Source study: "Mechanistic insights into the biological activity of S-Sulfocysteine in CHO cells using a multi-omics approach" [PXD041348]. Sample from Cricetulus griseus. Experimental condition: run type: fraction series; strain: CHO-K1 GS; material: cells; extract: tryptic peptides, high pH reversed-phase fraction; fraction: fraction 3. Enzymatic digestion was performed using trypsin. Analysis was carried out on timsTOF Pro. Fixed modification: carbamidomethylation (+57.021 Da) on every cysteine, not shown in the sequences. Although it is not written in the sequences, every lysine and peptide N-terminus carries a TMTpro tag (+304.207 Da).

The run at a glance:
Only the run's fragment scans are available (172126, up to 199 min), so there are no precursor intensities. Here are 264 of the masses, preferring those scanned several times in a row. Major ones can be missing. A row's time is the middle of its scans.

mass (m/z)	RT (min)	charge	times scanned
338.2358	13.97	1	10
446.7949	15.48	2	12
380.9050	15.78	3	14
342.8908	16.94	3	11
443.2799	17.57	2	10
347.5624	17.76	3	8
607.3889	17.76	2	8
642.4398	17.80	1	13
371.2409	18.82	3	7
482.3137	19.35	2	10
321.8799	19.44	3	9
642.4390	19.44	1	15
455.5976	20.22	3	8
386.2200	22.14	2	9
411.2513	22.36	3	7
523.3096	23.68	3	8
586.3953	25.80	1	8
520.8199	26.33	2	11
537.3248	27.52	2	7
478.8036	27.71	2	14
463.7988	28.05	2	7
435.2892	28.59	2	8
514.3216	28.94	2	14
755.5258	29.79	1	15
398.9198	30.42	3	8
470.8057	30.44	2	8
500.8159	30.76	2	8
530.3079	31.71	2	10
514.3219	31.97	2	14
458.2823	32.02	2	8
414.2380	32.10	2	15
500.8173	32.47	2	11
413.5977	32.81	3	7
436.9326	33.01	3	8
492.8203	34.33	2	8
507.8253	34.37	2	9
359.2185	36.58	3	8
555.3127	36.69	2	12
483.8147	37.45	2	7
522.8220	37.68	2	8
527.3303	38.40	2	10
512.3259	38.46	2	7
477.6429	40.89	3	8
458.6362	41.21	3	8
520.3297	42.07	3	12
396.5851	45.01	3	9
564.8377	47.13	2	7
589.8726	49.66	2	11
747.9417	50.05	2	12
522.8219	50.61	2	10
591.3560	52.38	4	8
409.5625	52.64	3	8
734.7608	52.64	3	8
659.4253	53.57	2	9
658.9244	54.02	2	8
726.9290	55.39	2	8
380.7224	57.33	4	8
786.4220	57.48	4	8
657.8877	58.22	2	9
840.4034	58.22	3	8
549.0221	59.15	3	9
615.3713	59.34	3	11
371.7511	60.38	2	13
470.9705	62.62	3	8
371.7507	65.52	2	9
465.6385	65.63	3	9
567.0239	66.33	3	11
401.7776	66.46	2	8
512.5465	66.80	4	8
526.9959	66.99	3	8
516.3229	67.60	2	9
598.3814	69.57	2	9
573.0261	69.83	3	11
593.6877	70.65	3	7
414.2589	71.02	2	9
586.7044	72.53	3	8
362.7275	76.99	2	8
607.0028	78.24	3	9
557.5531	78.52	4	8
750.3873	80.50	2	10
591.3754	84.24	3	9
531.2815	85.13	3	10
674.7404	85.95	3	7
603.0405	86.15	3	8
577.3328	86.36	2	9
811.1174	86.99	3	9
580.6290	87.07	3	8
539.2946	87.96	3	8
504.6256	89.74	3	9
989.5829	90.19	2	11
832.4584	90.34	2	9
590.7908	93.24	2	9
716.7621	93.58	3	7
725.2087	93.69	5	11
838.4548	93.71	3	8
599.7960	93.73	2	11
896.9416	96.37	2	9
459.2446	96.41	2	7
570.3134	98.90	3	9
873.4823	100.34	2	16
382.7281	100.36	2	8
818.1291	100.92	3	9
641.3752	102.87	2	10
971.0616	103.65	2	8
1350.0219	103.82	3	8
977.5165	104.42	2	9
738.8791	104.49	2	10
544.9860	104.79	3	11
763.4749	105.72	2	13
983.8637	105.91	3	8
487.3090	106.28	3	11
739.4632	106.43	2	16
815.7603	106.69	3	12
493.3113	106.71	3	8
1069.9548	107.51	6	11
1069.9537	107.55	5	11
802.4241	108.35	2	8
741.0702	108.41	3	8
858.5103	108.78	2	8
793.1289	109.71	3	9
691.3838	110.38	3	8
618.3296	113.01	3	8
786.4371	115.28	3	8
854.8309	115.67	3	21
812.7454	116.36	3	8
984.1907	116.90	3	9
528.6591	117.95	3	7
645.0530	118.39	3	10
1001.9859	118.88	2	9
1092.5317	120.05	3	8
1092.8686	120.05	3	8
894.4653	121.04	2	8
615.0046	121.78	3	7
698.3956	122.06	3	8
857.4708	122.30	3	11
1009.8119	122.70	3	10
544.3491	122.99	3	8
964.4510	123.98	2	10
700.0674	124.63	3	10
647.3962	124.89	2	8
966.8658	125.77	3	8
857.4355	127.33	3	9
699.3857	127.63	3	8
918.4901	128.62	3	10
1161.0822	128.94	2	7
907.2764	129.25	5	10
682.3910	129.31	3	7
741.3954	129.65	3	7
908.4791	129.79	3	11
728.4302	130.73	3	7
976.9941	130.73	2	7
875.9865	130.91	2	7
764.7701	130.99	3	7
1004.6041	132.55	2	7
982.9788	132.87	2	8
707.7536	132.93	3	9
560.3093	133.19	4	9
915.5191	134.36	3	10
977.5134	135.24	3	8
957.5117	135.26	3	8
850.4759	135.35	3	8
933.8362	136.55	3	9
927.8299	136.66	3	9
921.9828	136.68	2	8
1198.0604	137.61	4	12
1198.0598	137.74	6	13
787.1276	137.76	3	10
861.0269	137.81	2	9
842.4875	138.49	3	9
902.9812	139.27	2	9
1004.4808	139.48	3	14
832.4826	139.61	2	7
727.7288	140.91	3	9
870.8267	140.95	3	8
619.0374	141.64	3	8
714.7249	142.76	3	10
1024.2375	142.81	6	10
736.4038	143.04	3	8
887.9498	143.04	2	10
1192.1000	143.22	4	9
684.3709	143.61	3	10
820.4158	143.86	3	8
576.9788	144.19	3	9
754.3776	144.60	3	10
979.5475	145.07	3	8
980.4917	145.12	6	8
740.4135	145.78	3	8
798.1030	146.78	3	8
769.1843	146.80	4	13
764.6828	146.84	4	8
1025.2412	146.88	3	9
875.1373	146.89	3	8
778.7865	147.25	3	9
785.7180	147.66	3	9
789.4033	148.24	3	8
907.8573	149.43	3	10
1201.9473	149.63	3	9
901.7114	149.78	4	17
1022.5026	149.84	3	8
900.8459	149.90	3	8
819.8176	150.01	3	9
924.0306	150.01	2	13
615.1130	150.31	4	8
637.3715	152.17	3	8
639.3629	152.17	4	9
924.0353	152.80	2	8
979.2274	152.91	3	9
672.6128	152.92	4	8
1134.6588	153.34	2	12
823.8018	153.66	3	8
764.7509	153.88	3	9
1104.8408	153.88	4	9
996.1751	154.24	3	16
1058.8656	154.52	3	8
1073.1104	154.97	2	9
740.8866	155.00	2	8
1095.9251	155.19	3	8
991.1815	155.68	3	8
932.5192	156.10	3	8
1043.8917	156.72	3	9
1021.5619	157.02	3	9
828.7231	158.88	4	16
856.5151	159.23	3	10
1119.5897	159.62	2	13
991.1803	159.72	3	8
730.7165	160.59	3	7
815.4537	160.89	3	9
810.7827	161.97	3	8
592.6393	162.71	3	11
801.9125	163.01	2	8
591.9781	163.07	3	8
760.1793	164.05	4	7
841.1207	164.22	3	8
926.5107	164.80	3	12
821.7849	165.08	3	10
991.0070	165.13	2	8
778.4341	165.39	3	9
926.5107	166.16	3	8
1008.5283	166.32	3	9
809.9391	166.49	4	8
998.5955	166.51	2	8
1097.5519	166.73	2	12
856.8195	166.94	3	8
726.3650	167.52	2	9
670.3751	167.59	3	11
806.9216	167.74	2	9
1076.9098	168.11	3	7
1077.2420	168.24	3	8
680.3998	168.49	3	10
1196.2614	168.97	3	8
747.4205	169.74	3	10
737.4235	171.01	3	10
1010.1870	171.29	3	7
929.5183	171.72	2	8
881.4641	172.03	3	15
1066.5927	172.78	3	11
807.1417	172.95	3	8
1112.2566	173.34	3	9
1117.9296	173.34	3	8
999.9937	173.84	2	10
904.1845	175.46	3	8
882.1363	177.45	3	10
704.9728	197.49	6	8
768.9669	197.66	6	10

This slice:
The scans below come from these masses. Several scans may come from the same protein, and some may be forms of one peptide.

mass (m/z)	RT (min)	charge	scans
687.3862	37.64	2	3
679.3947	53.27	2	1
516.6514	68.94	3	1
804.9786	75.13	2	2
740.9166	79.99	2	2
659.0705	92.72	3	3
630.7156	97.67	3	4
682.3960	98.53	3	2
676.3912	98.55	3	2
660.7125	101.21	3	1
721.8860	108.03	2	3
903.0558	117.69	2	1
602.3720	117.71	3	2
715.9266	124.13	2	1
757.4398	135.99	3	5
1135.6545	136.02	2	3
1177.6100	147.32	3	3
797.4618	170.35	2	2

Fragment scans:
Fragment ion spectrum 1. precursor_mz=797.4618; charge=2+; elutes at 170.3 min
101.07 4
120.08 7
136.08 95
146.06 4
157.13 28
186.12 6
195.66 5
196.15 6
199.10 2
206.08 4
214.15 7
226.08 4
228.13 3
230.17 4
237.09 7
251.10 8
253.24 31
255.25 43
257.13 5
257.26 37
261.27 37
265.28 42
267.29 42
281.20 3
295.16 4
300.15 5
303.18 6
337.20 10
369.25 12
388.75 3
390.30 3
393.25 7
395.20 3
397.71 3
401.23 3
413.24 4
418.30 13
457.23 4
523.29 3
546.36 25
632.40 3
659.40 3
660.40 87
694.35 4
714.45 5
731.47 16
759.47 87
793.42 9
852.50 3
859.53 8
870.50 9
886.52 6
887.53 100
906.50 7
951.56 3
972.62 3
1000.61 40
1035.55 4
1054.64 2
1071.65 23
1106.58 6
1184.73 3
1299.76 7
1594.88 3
Potential peptides:
#1 LQNVQIALDYL [0.99]
Protein: Plectin (LOC113834516, A0A8C2MMS6)
Peak identities: 101.07 imm(Q) | 136.08 imm(Y) | 228.13 int. VQ | 295.16 y2 | 300.15 int. ALD | 390.30 a1 | 413.24 int. IALD | 418.30 b1 | 546.36 b2 | 632.40 a3 | 660.40 b3 | 731.47 a4 | 759.47 b4 | 859.53 a5 | 870.50 b5-NH3 | 887.53 b5 | 972.62 a6 | 1000.61 b6 | 1071.65 b7 | 1184.73 b8 | 1299.76 b9

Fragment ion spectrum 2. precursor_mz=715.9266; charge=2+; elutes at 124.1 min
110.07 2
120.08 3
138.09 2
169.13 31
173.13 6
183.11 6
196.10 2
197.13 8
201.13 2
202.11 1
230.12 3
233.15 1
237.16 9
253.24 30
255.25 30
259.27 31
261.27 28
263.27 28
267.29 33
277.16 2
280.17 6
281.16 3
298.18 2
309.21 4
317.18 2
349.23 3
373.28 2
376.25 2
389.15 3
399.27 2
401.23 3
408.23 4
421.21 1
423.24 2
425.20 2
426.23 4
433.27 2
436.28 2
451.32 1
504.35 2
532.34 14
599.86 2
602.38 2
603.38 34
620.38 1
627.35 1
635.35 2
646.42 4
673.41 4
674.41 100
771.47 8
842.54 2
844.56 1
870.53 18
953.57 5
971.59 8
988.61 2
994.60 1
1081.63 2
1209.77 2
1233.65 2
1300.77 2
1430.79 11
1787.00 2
Potential peptides:
#1 AGVAAPVTQVTL [0.99]
Protein: Plectin (LOC113834516, A0A8C2MMS6)
Peak identities: 280.17 int. PVT-H2O | 298.18 int. PVT | 376.25 b1 | 426.23 int. PVTQ | 433.27 b2 | 504.35 a3 | 532.34 b3 | 603.38 b4 | 646.42 a5 | 674.41 b5 | 771.47 b6 | 842.54 a7 | 870.53 b7 | 953.57 b8-H2O | 971.59 b8 | 1081.63 b9-H2O

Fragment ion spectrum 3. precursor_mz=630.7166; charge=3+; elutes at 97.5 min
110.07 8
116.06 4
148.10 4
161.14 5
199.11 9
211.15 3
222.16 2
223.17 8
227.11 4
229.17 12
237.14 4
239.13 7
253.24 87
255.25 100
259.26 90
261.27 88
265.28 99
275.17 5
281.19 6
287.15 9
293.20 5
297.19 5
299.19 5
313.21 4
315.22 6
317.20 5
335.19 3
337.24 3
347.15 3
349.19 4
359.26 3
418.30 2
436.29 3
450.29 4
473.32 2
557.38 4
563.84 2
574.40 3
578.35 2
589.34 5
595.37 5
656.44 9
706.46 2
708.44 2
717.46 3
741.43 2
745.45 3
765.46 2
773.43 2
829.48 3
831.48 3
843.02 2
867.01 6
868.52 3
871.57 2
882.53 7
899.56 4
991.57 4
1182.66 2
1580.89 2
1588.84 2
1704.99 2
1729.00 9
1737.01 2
Potential peptides:
#1 LRVPEPEGLGSK [0.90]
Protein: Plectin (LOC113834516, A0A8C2MMS6)
Peak identities: 337.24 b3(2+) | 418.30 b1 | 450.29 b5(2+) | 557.38 b2-NH3 | 574.40 b2 | 578.35 y3-NH3 | 595.37 y3 | 656.44 b3-NH3 | 708.44 y4 | 765.46 y5 | 871.57 a5 | 882.53 b5-NH3 | 899.56 b5 | 991.57 y7 | 1182.66 b8

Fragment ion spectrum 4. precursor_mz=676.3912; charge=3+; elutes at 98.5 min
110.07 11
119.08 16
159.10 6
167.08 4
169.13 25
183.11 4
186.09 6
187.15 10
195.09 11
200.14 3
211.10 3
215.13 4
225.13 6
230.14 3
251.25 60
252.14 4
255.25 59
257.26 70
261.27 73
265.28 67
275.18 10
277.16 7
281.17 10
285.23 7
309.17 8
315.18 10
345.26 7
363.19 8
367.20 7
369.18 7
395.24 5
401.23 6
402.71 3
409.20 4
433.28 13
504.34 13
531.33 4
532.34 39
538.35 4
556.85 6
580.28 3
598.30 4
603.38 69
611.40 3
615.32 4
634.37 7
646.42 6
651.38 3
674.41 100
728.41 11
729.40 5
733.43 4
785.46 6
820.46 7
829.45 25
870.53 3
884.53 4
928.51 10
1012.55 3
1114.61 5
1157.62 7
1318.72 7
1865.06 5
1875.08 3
Potential peptides:
#1 AGVAAPVTQVTLQT(-h2o)TQR [0.45]
#2 AGVAAPVTQVTLQTT(-h2o)QR [0.45]
Protein: Plectin (LOC113834516, A0A8C2MMS6)
Peak identities for the leading candidate: 433.28 b2 | 504.34 a3 | 532.34 b3 | 598.30 y5-NH3 | 603.38 b4 | 615.32 y5 | 646.42 a5 | 674.41 b5 | 728.41 y6 | 829.45 y7 | 870.53 b7 | 928.51 y8 | 1157.62 y10

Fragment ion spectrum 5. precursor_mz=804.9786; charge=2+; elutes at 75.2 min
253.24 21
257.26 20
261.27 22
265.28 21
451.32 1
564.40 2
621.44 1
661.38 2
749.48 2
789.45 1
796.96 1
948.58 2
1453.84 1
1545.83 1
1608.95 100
Potential peptides:
#1 EGAVQAGQLK [0.90]
Protein: Plectin (LOC113834516, A0A8C2MMS6)
Peak identities: 451.32 y1 | 564.40 y2 | 661.38 b4 | 749.48 y4 | 789.45 b5 | 948.58 y6 | 1608.95 precursor

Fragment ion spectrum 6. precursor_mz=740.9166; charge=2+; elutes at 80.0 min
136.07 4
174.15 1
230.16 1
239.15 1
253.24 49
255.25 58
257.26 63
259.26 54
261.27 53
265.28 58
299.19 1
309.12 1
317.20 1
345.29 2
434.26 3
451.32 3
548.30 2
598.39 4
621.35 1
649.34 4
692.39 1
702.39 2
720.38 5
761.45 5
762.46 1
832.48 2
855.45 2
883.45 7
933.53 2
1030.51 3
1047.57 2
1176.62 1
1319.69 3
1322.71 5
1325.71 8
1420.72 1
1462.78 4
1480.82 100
Potential peptides:
#1 ENTAYFK [0.90]
Protein: Plectin (LOC113834516, A0A8C2MMS6)
Peak identities: 136.07 imm(Y) | 434.26 b1 | 451.32 y1 | 548.30 b2 | 598.39 y2 | 621.35 a3 | 649.34 b3 | 692.39 a4 | 720.38 b4 | 761.45 y3 | 832.48 y4 | 855.45 a5 | 883.45 b5 | 933.53 y5 | 1030.51 b6 | 1047.57 y6 | 1480.82 precursor

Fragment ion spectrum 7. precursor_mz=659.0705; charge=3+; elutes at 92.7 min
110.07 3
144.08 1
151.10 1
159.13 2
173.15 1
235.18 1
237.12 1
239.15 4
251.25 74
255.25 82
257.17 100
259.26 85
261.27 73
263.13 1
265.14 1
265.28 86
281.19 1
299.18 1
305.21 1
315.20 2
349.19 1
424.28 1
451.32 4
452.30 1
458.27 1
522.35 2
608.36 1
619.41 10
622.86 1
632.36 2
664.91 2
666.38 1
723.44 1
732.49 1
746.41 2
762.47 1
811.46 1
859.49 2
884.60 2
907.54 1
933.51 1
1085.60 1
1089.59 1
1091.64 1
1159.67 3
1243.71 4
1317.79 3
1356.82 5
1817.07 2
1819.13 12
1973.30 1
Potential peptides:
#1 FKETELPAK [0.45]
#2 FKETEIPAK [0.45]
Protein: Plectin (LOC113834516, A0A8C2MMS6)
Peak identities for the leading candidate: 305.21 intact tag | 451.32 y1 | 522.35 y2 | 619.41 y3 | 732.49 y4 | 762.47 y8(2+) | 1243.71 b5

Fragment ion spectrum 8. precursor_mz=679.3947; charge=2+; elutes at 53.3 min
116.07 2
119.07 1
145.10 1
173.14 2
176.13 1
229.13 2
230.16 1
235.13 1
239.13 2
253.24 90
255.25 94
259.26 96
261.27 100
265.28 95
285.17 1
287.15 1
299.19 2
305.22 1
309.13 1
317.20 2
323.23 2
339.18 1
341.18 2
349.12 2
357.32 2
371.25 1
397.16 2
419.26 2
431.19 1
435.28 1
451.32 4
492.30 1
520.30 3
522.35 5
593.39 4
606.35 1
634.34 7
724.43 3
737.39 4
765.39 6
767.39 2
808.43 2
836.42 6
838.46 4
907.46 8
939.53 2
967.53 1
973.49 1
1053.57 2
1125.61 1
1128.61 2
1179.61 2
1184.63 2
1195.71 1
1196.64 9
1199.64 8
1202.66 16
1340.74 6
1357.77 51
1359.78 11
Potential peptides:
#1 NTNMAAK [0.90]
Protein: Plectin (LOC113834516, A0A8C2MMS6)
Peak identities: 305.22 intact tag | 419.26 b1 | 451.32 y1 | 520.30 b2 | 522.35 y2 | 593.39 y3 | 606.35 a3 | 634.34 b3 | 724.43 y4 | 737.39 a4 | 765.39 b4 | 808.43 a5 | 836.42 b5 | 907.46 b6 | 939.53 y6 | 1357.77 precursor

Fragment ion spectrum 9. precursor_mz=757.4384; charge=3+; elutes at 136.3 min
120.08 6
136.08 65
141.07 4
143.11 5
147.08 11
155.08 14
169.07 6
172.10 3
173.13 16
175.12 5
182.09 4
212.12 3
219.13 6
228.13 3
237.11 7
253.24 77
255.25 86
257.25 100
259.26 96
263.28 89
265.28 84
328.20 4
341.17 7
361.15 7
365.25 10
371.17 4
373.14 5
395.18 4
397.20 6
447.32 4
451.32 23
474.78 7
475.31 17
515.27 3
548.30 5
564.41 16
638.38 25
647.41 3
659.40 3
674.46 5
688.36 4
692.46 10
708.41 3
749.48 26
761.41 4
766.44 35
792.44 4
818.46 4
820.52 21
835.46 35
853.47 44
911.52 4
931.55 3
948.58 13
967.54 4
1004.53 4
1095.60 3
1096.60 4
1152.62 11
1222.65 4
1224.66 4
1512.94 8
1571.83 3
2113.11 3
Compared with scan 5, the neutral mass is about 661.35 Da heavier. Recurring here: scan 5's y1, y2, y4 and y6.
Potential peptides:
#1 GIYQSLEGAVQAGQLK [0.99]
Protein: Plectin (LOC113834516, A0A8C2MMS6)
Peak identities: 136.08 imm(Y) | 228.13 int. GAV | 447.32 a2 | 451.32 y1 | 564.41 y2 | 638.38 b3 | 692.46 y3 | 749.48 y4 | 766.44 b4 | 820.52 y5 | 835.46 b5-H2O | 853.47 b5 | 931.55 y6-NH3 | 948.58 y6 | 1095.60 b7 | 1096.60 b7+i | 1152.62 b8

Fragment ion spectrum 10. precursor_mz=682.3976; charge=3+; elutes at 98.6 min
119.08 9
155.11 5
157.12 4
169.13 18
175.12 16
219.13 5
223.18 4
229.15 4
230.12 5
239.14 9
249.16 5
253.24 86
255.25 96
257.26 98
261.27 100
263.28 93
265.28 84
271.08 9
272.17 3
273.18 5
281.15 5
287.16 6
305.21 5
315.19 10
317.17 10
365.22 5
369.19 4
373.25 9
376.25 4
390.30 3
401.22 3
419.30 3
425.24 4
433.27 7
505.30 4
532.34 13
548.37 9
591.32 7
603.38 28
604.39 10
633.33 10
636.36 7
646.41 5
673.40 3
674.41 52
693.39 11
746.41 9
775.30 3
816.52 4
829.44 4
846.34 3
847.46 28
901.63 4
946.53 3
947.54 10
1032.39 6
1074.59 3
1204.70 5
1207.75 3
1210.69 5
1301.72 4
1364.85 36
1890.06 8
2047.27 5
Against scan 2, this peptide measures about 614.33 Da heavier. Recurring here: that scan's b1, b2, b3, b4 and b5.
Potential peptides:
#1 AGVAAPVTQVTLQTTQR [0.99]
Protein: Plectin (LOC113834516, A0A8C2MMS6)
Peak identities: 175.12 y1 | 305.21 intact tag | 376.25 b1 | 433.27 b2 | 532.34 b3 | 603.38 b4 | 633.33 y5 | 674.41 b5 | 746.41 y6 | 829.44 y7-H2O | 847.46 y7 | 946.53 y8 | 1074.59 y9

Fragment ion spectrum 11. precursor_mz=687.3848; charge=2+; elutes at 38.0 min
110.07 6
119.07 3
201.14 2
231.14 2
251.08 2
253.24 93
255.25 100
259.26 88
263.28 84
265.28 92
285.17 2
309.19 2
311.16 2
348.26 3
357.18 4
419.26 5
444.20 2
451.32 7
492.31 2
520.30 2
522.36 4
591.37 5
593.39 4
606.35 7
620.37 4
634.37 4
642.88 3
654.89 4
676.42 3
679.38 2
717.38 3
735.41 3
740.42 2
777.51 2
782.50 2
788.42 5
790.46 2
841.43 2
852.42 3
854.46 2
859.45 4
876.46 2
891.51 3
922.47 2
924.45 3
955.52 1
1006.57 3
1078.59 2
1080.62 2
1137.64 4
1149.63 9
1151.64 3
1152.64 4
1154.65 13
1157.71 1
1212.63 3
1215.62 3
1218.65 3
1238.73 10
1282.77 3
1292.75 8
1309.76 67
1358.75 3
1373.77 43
Compared with scan 8, this peptide measures about 15.98 Da heavier. The peaks in common include scan 8's b1, b2, y1, y2 and y3. Moved by the same mass: that scan's b5 to 852.42, y4 to 740.42, y6 to 955.52.
Potential peptides:
#1 NTNM(ox)AAK [0.90]
Protein: Plectin (LOC113834516, A0A8C2MMS6)
Peak identities: 419.26 b1 | 451.32 y1 | 492.31 a2 | 520.30 b2 | 522.36 y2 | 593.39 y3 | 606.35 a3 | 717.38 b4-CH4SO | 740.42 y4 | 788.42 b5-CH4SO | 852.42 b5 | 859.45 b6-CH4SO | 955.52 y6 | 1373.77 precursor

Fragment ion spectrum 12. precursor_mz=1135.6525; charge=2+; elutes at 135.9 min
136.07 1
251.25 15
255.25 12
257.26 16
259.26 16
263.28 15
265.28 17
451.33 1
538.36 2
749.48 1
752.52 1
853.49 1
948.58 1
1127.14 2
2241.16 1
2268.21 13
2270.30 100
The same neutral mass as scan 9, at another charge and at about the same time. The peaks in common include scan 9's b5, y1, y4 and y6.
Potential peptides:
#1 GIYQSLEGAVQAGQLK [0.90]
Protein: Plectin (LOC113834516, A0A8C2MMS6)
Peak identities: 136.07 imm(Y) | 451.33 y1 | 749.48 y4 | 853.49 b5 | 948.58 y6 | 1127.14 precursor-NH3(2+) | 2270.30 precursor

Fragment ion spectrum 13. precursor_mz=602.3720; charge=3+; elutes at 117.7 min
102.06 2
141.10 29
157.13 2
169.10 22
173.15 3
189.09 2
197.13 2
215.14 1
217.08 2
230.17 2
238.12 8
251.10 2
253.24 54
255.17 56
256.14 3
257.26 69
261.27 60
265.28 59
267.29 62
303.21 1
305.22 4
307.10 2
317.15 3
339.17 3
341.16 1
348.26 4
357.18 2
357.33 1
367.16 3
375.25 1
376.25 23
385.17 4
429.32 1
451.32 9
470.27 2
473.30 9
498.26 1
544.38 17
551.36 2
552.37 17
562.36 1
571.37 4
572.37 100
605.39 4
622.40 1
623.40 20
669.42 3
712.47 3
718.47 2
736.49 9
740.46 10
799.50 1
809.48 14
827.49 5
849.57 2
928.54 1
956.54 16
Potential peptides:
#1 APVPASELLATK [0.99]
Protein: a variant or close relative of Plectin (LOC113834516, A0A8C2MMS6)
Peak identities: 102.06 imm(E) | 305.22 intact tag | 348.26 a1 | 376.25 b1 | 385.17 int. PASE | 451.32 y1 | 473.30 b2 | 498.26 int. PASEL | 544.38 a3 | 552.37 y2 | 572.37 b3 | 605.39 y3-H2O | 623.40 y3 | 669.42 b4 | 712.47 a5 | 736.49 y4 | 740.46 b5 | 799.50 a6 | 809.48 b6-H2O | 827.49 b6 | 849.57 y5 | 928.54 a7 | 956.54 b7

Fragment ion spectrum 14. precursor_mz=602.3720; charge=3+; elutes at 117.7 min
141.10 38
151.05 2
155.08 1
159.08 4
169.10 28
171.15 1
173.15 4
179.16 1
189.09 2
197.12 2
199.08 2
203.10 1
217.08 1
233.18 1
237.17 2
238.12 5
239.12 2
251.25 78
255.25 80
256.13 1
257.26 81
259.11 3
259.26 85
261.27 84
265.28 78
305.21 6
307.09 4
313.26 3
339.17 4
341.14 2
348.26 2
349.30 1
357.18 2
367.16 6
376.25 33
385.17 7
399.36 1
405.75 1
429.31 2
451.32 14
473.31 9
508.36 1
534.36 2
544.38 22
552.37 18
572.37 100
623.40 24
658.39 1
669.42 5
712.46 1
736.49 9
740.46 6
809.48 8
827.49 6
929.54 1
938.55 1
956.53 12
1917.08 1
Same precursor as scan 13 and at about the same time. The peaks in common include scan 13's b4, b5, b6, b7, y1, y2, y3 and y4.
Potential peptides:
#1 APVPASELLATK [0.99]
Protein: a variant or close relative of Plectin (LOC113834516, A0A8C2MMS6)
Peak identities: 256.13 int. PAS | 305.21 intact tag | 348.26 a1 | 376.25 b1 | 385.17 int. PASE | 451.32 y1 | 473.31 b2 | 534.36 y2-H2O | 544.38 a3 | 552.37 y2 | 572.37 b3 | 623.40 y3 | 658.39 y10-NH3(2+) | 669.42 b4 | 736.49 y4 | 740.46 b5 | 809.48 b6-H2O | 827.49 b6 | 956.53 b7

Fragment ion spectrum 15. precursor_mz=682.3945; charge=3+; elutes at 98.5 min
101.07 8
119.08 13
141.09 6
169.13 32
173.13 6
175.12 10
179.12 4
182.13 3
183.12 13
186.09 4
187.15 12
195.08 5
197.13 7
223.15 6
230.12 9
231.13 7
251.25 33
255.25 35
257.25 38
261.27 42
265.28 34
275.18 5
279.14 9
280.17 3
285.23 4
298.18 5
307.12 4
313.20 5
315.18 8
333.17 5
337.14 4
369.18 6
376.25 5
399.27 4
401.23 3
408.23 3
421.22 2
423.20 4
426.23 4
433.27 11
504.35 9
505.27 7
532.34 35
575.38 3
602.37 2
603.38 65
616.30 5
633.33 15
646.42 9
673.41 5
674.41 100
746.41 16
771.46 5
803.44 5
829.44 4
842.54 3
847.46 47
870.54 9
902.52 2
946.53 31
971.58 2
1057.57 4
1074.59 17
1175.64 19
Same precursor as scan 10 and at about the same time. The peaks in common include that scan's b4, b5, y1, y5, y6, y7, y8 and y9.
Potential peptides:
#1 AGVAAPVTQVTLQTTQR [0.99]
Protein: Plectin (LOC113834516, A0A8C2MMS6)
Peak identities: 101.07 imm(Q) | 169.13 int. PV-CO | 175.12 y1 | 197.13 int. PV | 376.25 b1 | 426.23 int. PVTQ | 433.27 b2 | 504.35 a3 | 505.27 y4 | 532.34 b3 | 575.38 a4 | 603.38 b4 | 616.30 y5-NH3 | 633.33 y5 | 646.42 a5 | 674.41 b5 | 746.41 y6 | 771.46 b6 | 842.54 a7 | 847.46 y7 | 870.54 b7 | 946.53 y8 | 971.58 b8 | 1057.57 y9-NH3 | 1074.59 y9 | 1175.64 y10

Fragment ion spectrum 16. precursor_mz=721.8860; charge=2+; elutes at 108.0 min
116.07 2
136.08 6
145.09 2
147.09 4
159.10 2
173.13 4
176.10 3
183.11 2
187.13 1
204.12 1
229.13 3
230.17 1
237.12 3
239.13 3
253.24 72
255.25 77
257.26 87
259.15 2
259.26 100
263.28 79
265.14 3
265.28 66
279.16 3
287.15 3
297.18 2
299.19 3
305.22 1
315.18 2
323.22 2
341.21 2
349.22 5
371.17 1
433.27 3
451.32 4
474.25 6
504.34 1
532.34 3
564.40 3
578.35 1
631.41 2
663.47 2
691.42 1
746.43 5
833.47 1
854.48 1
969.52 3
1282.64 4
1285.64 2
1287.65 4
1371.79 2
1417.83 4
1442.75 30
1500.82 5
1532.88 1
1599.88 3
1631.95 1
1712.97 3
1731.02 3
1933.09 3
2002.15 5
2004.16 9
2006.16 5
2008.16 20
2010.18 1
Potential peptides:
#1 VSSLYDAMPR [0.40]
Protein: Plectin (LOC113834516, A0A8C2MMS6), if the peptide is right
Peak identities: 136.08 imm(Y) | 305.22 intact tag | 474.25 y4 | 578.35 b3 | 691.42 b4 | 969.52 b6

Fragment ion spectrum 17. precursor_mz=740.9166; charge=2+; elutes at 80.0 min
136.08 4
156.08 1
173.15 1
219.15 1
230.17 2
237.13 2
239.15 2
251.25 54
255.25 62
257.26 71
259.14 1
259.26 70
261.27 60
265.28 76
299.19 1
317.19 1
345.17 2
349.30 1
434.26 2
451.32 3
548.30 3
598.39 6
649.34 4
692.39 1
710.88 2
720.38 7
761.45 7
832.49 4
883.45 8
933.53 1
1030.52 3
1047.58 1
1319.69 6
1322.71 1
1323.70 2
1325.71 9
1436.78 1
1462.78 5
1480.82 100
Same precursor as scan 6 and at about the same time. Recurring here: that scan's b5, b6, y1, y2, y3, y4, y5 and y6.
Potential peptides:
#1 ENTAYFK [0.90]
Protein: Plectin (LOC113834516, A0A8C2MMS6)
Peak identities: 136.08 imm(Y) | 434.26 b1 | 451.32 y1 | 548.30 b2 | 598.39 y2 | 649.34 b3 | 692.39 a4 | 720.38 b4 | 761.45 y3 | 832.49 y4 | 883.45 b5 | 933.53 y5 | 1030.52 b6 | 1047.58 y6 | 1480.82 precursor

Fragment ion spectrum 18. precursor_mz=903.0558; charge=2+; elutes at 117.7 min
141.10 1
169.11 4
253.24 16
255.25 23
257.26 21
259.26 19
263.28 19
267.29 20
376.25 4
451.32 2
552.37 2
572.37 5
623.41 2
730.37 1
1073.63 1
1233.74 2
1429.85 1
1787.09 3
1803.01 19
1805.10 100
The same neutral mass as scan 13, in a different charge state and at about the same time. The peaks in common include scan 13's b1, b3, y1, y2 and y3.
Potential peptides:
#1 APVPASELLATK [0.90]
Protein: a variant or close relative of Plectin (LOC113834516, A0A8C2MMS6)
Peak identities: 376.25 b1 | 451.32 y1 | 552.37 y2 | 572.37 b3 | 623.41 y3 | 1233.74 y9 | 1429.85 y11 | 1805.10 precursor

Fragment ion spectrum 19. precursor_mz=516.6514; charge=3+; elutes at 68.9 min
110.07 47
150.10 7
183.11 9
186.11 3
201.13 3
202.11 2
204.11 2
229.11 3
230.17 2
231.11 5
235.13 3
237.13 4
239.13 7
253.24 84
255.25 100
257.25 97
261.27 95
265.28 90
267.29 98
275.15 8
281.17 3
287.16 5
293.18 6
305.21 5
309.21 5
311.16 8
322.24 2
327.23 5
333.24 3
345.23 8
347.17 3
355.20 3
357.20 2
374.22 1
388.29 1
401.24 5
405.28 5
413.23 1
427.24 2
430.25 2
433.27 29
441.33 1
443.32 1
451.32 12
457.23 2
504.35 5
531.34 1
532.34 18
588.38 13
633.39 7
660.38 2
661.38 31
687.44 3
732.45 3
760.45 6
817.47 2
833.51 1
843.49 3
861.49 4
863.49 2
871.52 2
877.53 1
Potential peptides:
#1 QVEVTVHK [0.99]
Protein: Plectin (LOC113834516, A0A8C2MMS6)
Peak identities: 110.07 imm(H) | 305.21 intact tag | 405.28 a1 | 433.27 b1 | 451.32 y1 | 504.35 a2 | 532.34 b2 | 588.38 y2 | 633.39 a3 | 661.38 b3 | 687.44 y3 | 732.45 a4 | 760.45 b4 | 833.51 a5 | 843.49 b5-H2O | 861.49 b5

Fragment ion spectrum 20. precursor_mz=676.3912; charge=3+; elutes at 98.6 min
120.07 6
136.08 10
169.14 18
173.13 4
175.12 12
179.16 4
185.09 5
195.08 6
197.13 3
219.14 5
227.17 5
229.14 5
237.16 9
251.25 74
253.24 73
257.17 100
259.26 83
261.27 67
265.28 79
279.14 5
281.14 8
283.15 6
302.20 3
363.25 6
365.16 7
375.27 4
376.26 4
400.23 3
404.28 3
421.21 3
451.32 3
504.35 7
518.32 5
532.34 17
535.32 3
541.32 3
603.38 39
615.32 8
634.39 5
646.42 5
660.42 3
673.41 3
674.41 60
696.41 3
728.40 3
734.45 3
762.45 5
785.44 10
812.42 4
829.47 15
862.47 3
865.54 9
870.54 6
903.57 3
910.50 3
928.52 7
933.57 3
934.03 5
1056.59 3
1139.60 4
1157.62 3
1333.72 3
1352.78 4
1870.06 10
Potential peptides:
#1 AGVAAPVTQVTLQT(-h2o)TQR [0.40]
#2 AGVAAPVTQVTLQTT(-h2o)QR [0.40]
Protein: Plectin (LOC113834516, A0A8C2MMS6)
Peak identities for the leading candidate: 175.12 y1 | 376.26 b1 | 504.35 a3 | 532.34 b3 | 603.38 b4 | 615.32 y5 | 646.42 a5 | 674.41 b5 | 728.40 y6 | 812.42 y7-NH3 | 870.54 b7 | 910.50 y8-H2O | 928.52 y8 | 1056.59 y9 | 1139.60 y10-H2O | 1157.62 y10

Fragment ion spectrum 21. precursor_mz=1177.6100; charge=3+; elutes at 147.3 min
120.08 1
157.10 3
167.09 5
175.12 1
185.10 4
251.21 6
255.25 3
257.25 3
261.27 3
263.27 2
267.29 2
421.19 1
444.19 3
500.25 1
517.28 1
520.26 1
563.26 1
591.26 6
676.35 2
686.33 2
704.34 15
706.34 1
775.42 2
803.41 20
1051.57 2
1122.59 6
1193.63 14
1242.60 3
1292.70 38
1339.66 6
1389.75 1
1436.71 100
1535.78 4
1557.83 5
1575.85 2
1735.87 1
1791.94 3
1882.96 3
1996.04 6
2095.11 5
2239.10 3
Potential peptides:
#1 VLSGSSSEAAVPSVCFLVPPPNQEAQEAVTR [0.90]
Protein: Plectin (LOC113834516, A0A8C2MMS6)
Peak identities: 120.08 imm(F) | 175.12 y1 | 421.19 int. CFL | 444.19 int. PSVC | 520.26 int. VCFL | 591.26 int. PSVCF | 704.34 int. PSVCFL | 1051.57 b8 | 1122.59 b9 | 1193.63 b10 | 1242.60 y11 | 1292.70 b11 | 1339.66 y12 | 1389.75 b12 | 1436.71 y13 | 1535.78 y14 | 1557.83 b14-H2O | 1575.85 b14 | 1735.87 b15 | 1882.96 b16 | 1996.04 b17 | 2095.11 b18 | 2239.10 y20

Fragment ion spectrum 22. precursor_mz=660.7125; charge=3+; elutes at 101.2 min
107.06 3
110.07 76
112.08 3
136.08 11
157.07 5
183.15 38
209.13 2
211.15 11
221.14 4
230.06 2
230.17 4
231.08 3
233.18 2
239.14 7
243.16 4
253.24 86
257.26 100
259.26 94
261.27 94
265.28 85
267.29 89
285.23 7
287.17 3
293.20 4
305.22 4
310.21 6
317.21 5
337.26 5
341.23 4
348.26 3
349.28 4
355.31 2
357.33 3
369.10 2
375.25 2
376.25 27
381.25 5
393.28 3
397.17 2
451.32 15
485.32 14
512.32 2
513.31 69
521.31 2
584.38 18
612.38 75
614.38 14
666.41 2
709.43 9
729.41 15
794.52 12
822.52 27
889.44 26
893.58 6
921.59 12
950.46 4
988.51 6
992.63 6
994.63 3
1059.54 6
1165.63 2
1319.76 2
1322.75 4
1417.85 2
Potential peptides:
#1 AHVPLVAVCDYK [0.99]
Protein: Plectin (LOC113834516, A0A8C2MMS6)
Peak identities: 110.07 imm(H) | 136.08 imm(Y) | 305.22 intact tag | 310.21 int. VPL | 348.26 a1 | 376.25 b1 | 381.25 int. PLVA | 451.32 y1 | 485.32 a2 | 513.31 b2 | 584.38 a3 | 612.38 b3 | 614.38 y2 | 709.43 b4 | 729.41 y3 | 794.52 a5 | 822.52 b5 | 889.44 y4 | 921.59 b6 | 988.51 y5 | 992.63 b7 | 1059.54 y6

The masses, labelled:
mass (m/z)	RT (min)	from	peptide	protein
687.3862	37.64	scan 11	NTNM(ox)AAK	Plectin (A0A8C2MMS6)
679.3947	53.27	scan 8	NTNMAAK	Plectin (A0A8C2MMS6)
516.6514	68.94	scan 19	QVEVTVHK	Plectin (A0A8C2MMS6)
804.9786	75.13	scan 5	EGAVQAGQLK	Plectin (A0A8C2MMS6)
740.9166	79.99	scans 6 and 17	ENTAYFK	Plectin (A0A8C2MMS6)
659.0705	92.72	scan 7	FKETELPAK (I or L uncertain)	Plectin (A0A8C2MMS6)
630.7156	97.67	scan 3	LRVPEPEGLGSK	Plectin (A0A8C2MMS6)
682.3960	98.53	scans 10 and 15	AGVAAPVTQVTLQTTQR	Plectin (A0A8C2MMS6)
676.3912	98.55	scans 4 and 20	AGVAAPVTQVTLQT(-h2o)TQR (site uncertain)	Plectin (A0A8C2MMS6)
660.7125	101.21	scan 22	AHVPLVAVCDYK	Plectin (A0A8C2MMS6)
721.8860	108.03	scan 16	VSSLYDAMPR (only a guess)	Plectin (A0A8C2MMS6), if the peptide is right
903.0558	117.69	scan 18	APVPASELLATK	a variant or close relative of Plectin (A0A8C2MMS6)
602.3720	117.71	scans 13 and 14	APVPASELLATK	a variant or close relative of Plectin (A0A8C2MMS6)
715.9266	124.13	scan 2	AGVAAPVTQVTL	Plectin (A0A8C2MMS6)
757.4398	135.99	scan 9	GIYQSLEGAVQAGQLK	Plectin (A0A8C2MMS6)
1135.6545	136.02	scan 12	GIYQSLEGAVQAGQLK	Plectin (A0A8C2MMS6)
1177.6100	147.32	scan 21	VLSGSSSEAAVPSVCFLVPPPNQEAQEAVTR	Plectin (A0A8C2MMS6)
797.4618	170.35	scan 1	LQNVQIALDYL	Plectin (A0A8C2MMS6)

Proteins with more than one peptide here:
- Scans 1, 2, 3, 4, 5, 6, 7, 8, 9, 10, 11, 12, 13, 14, 15, 17, 18, 19, 20, 21 and 22: 13 peptides of Plectin (LOC113834516, A0A8C2MMS6) or of its close relatives. Scan 16 may belong here too.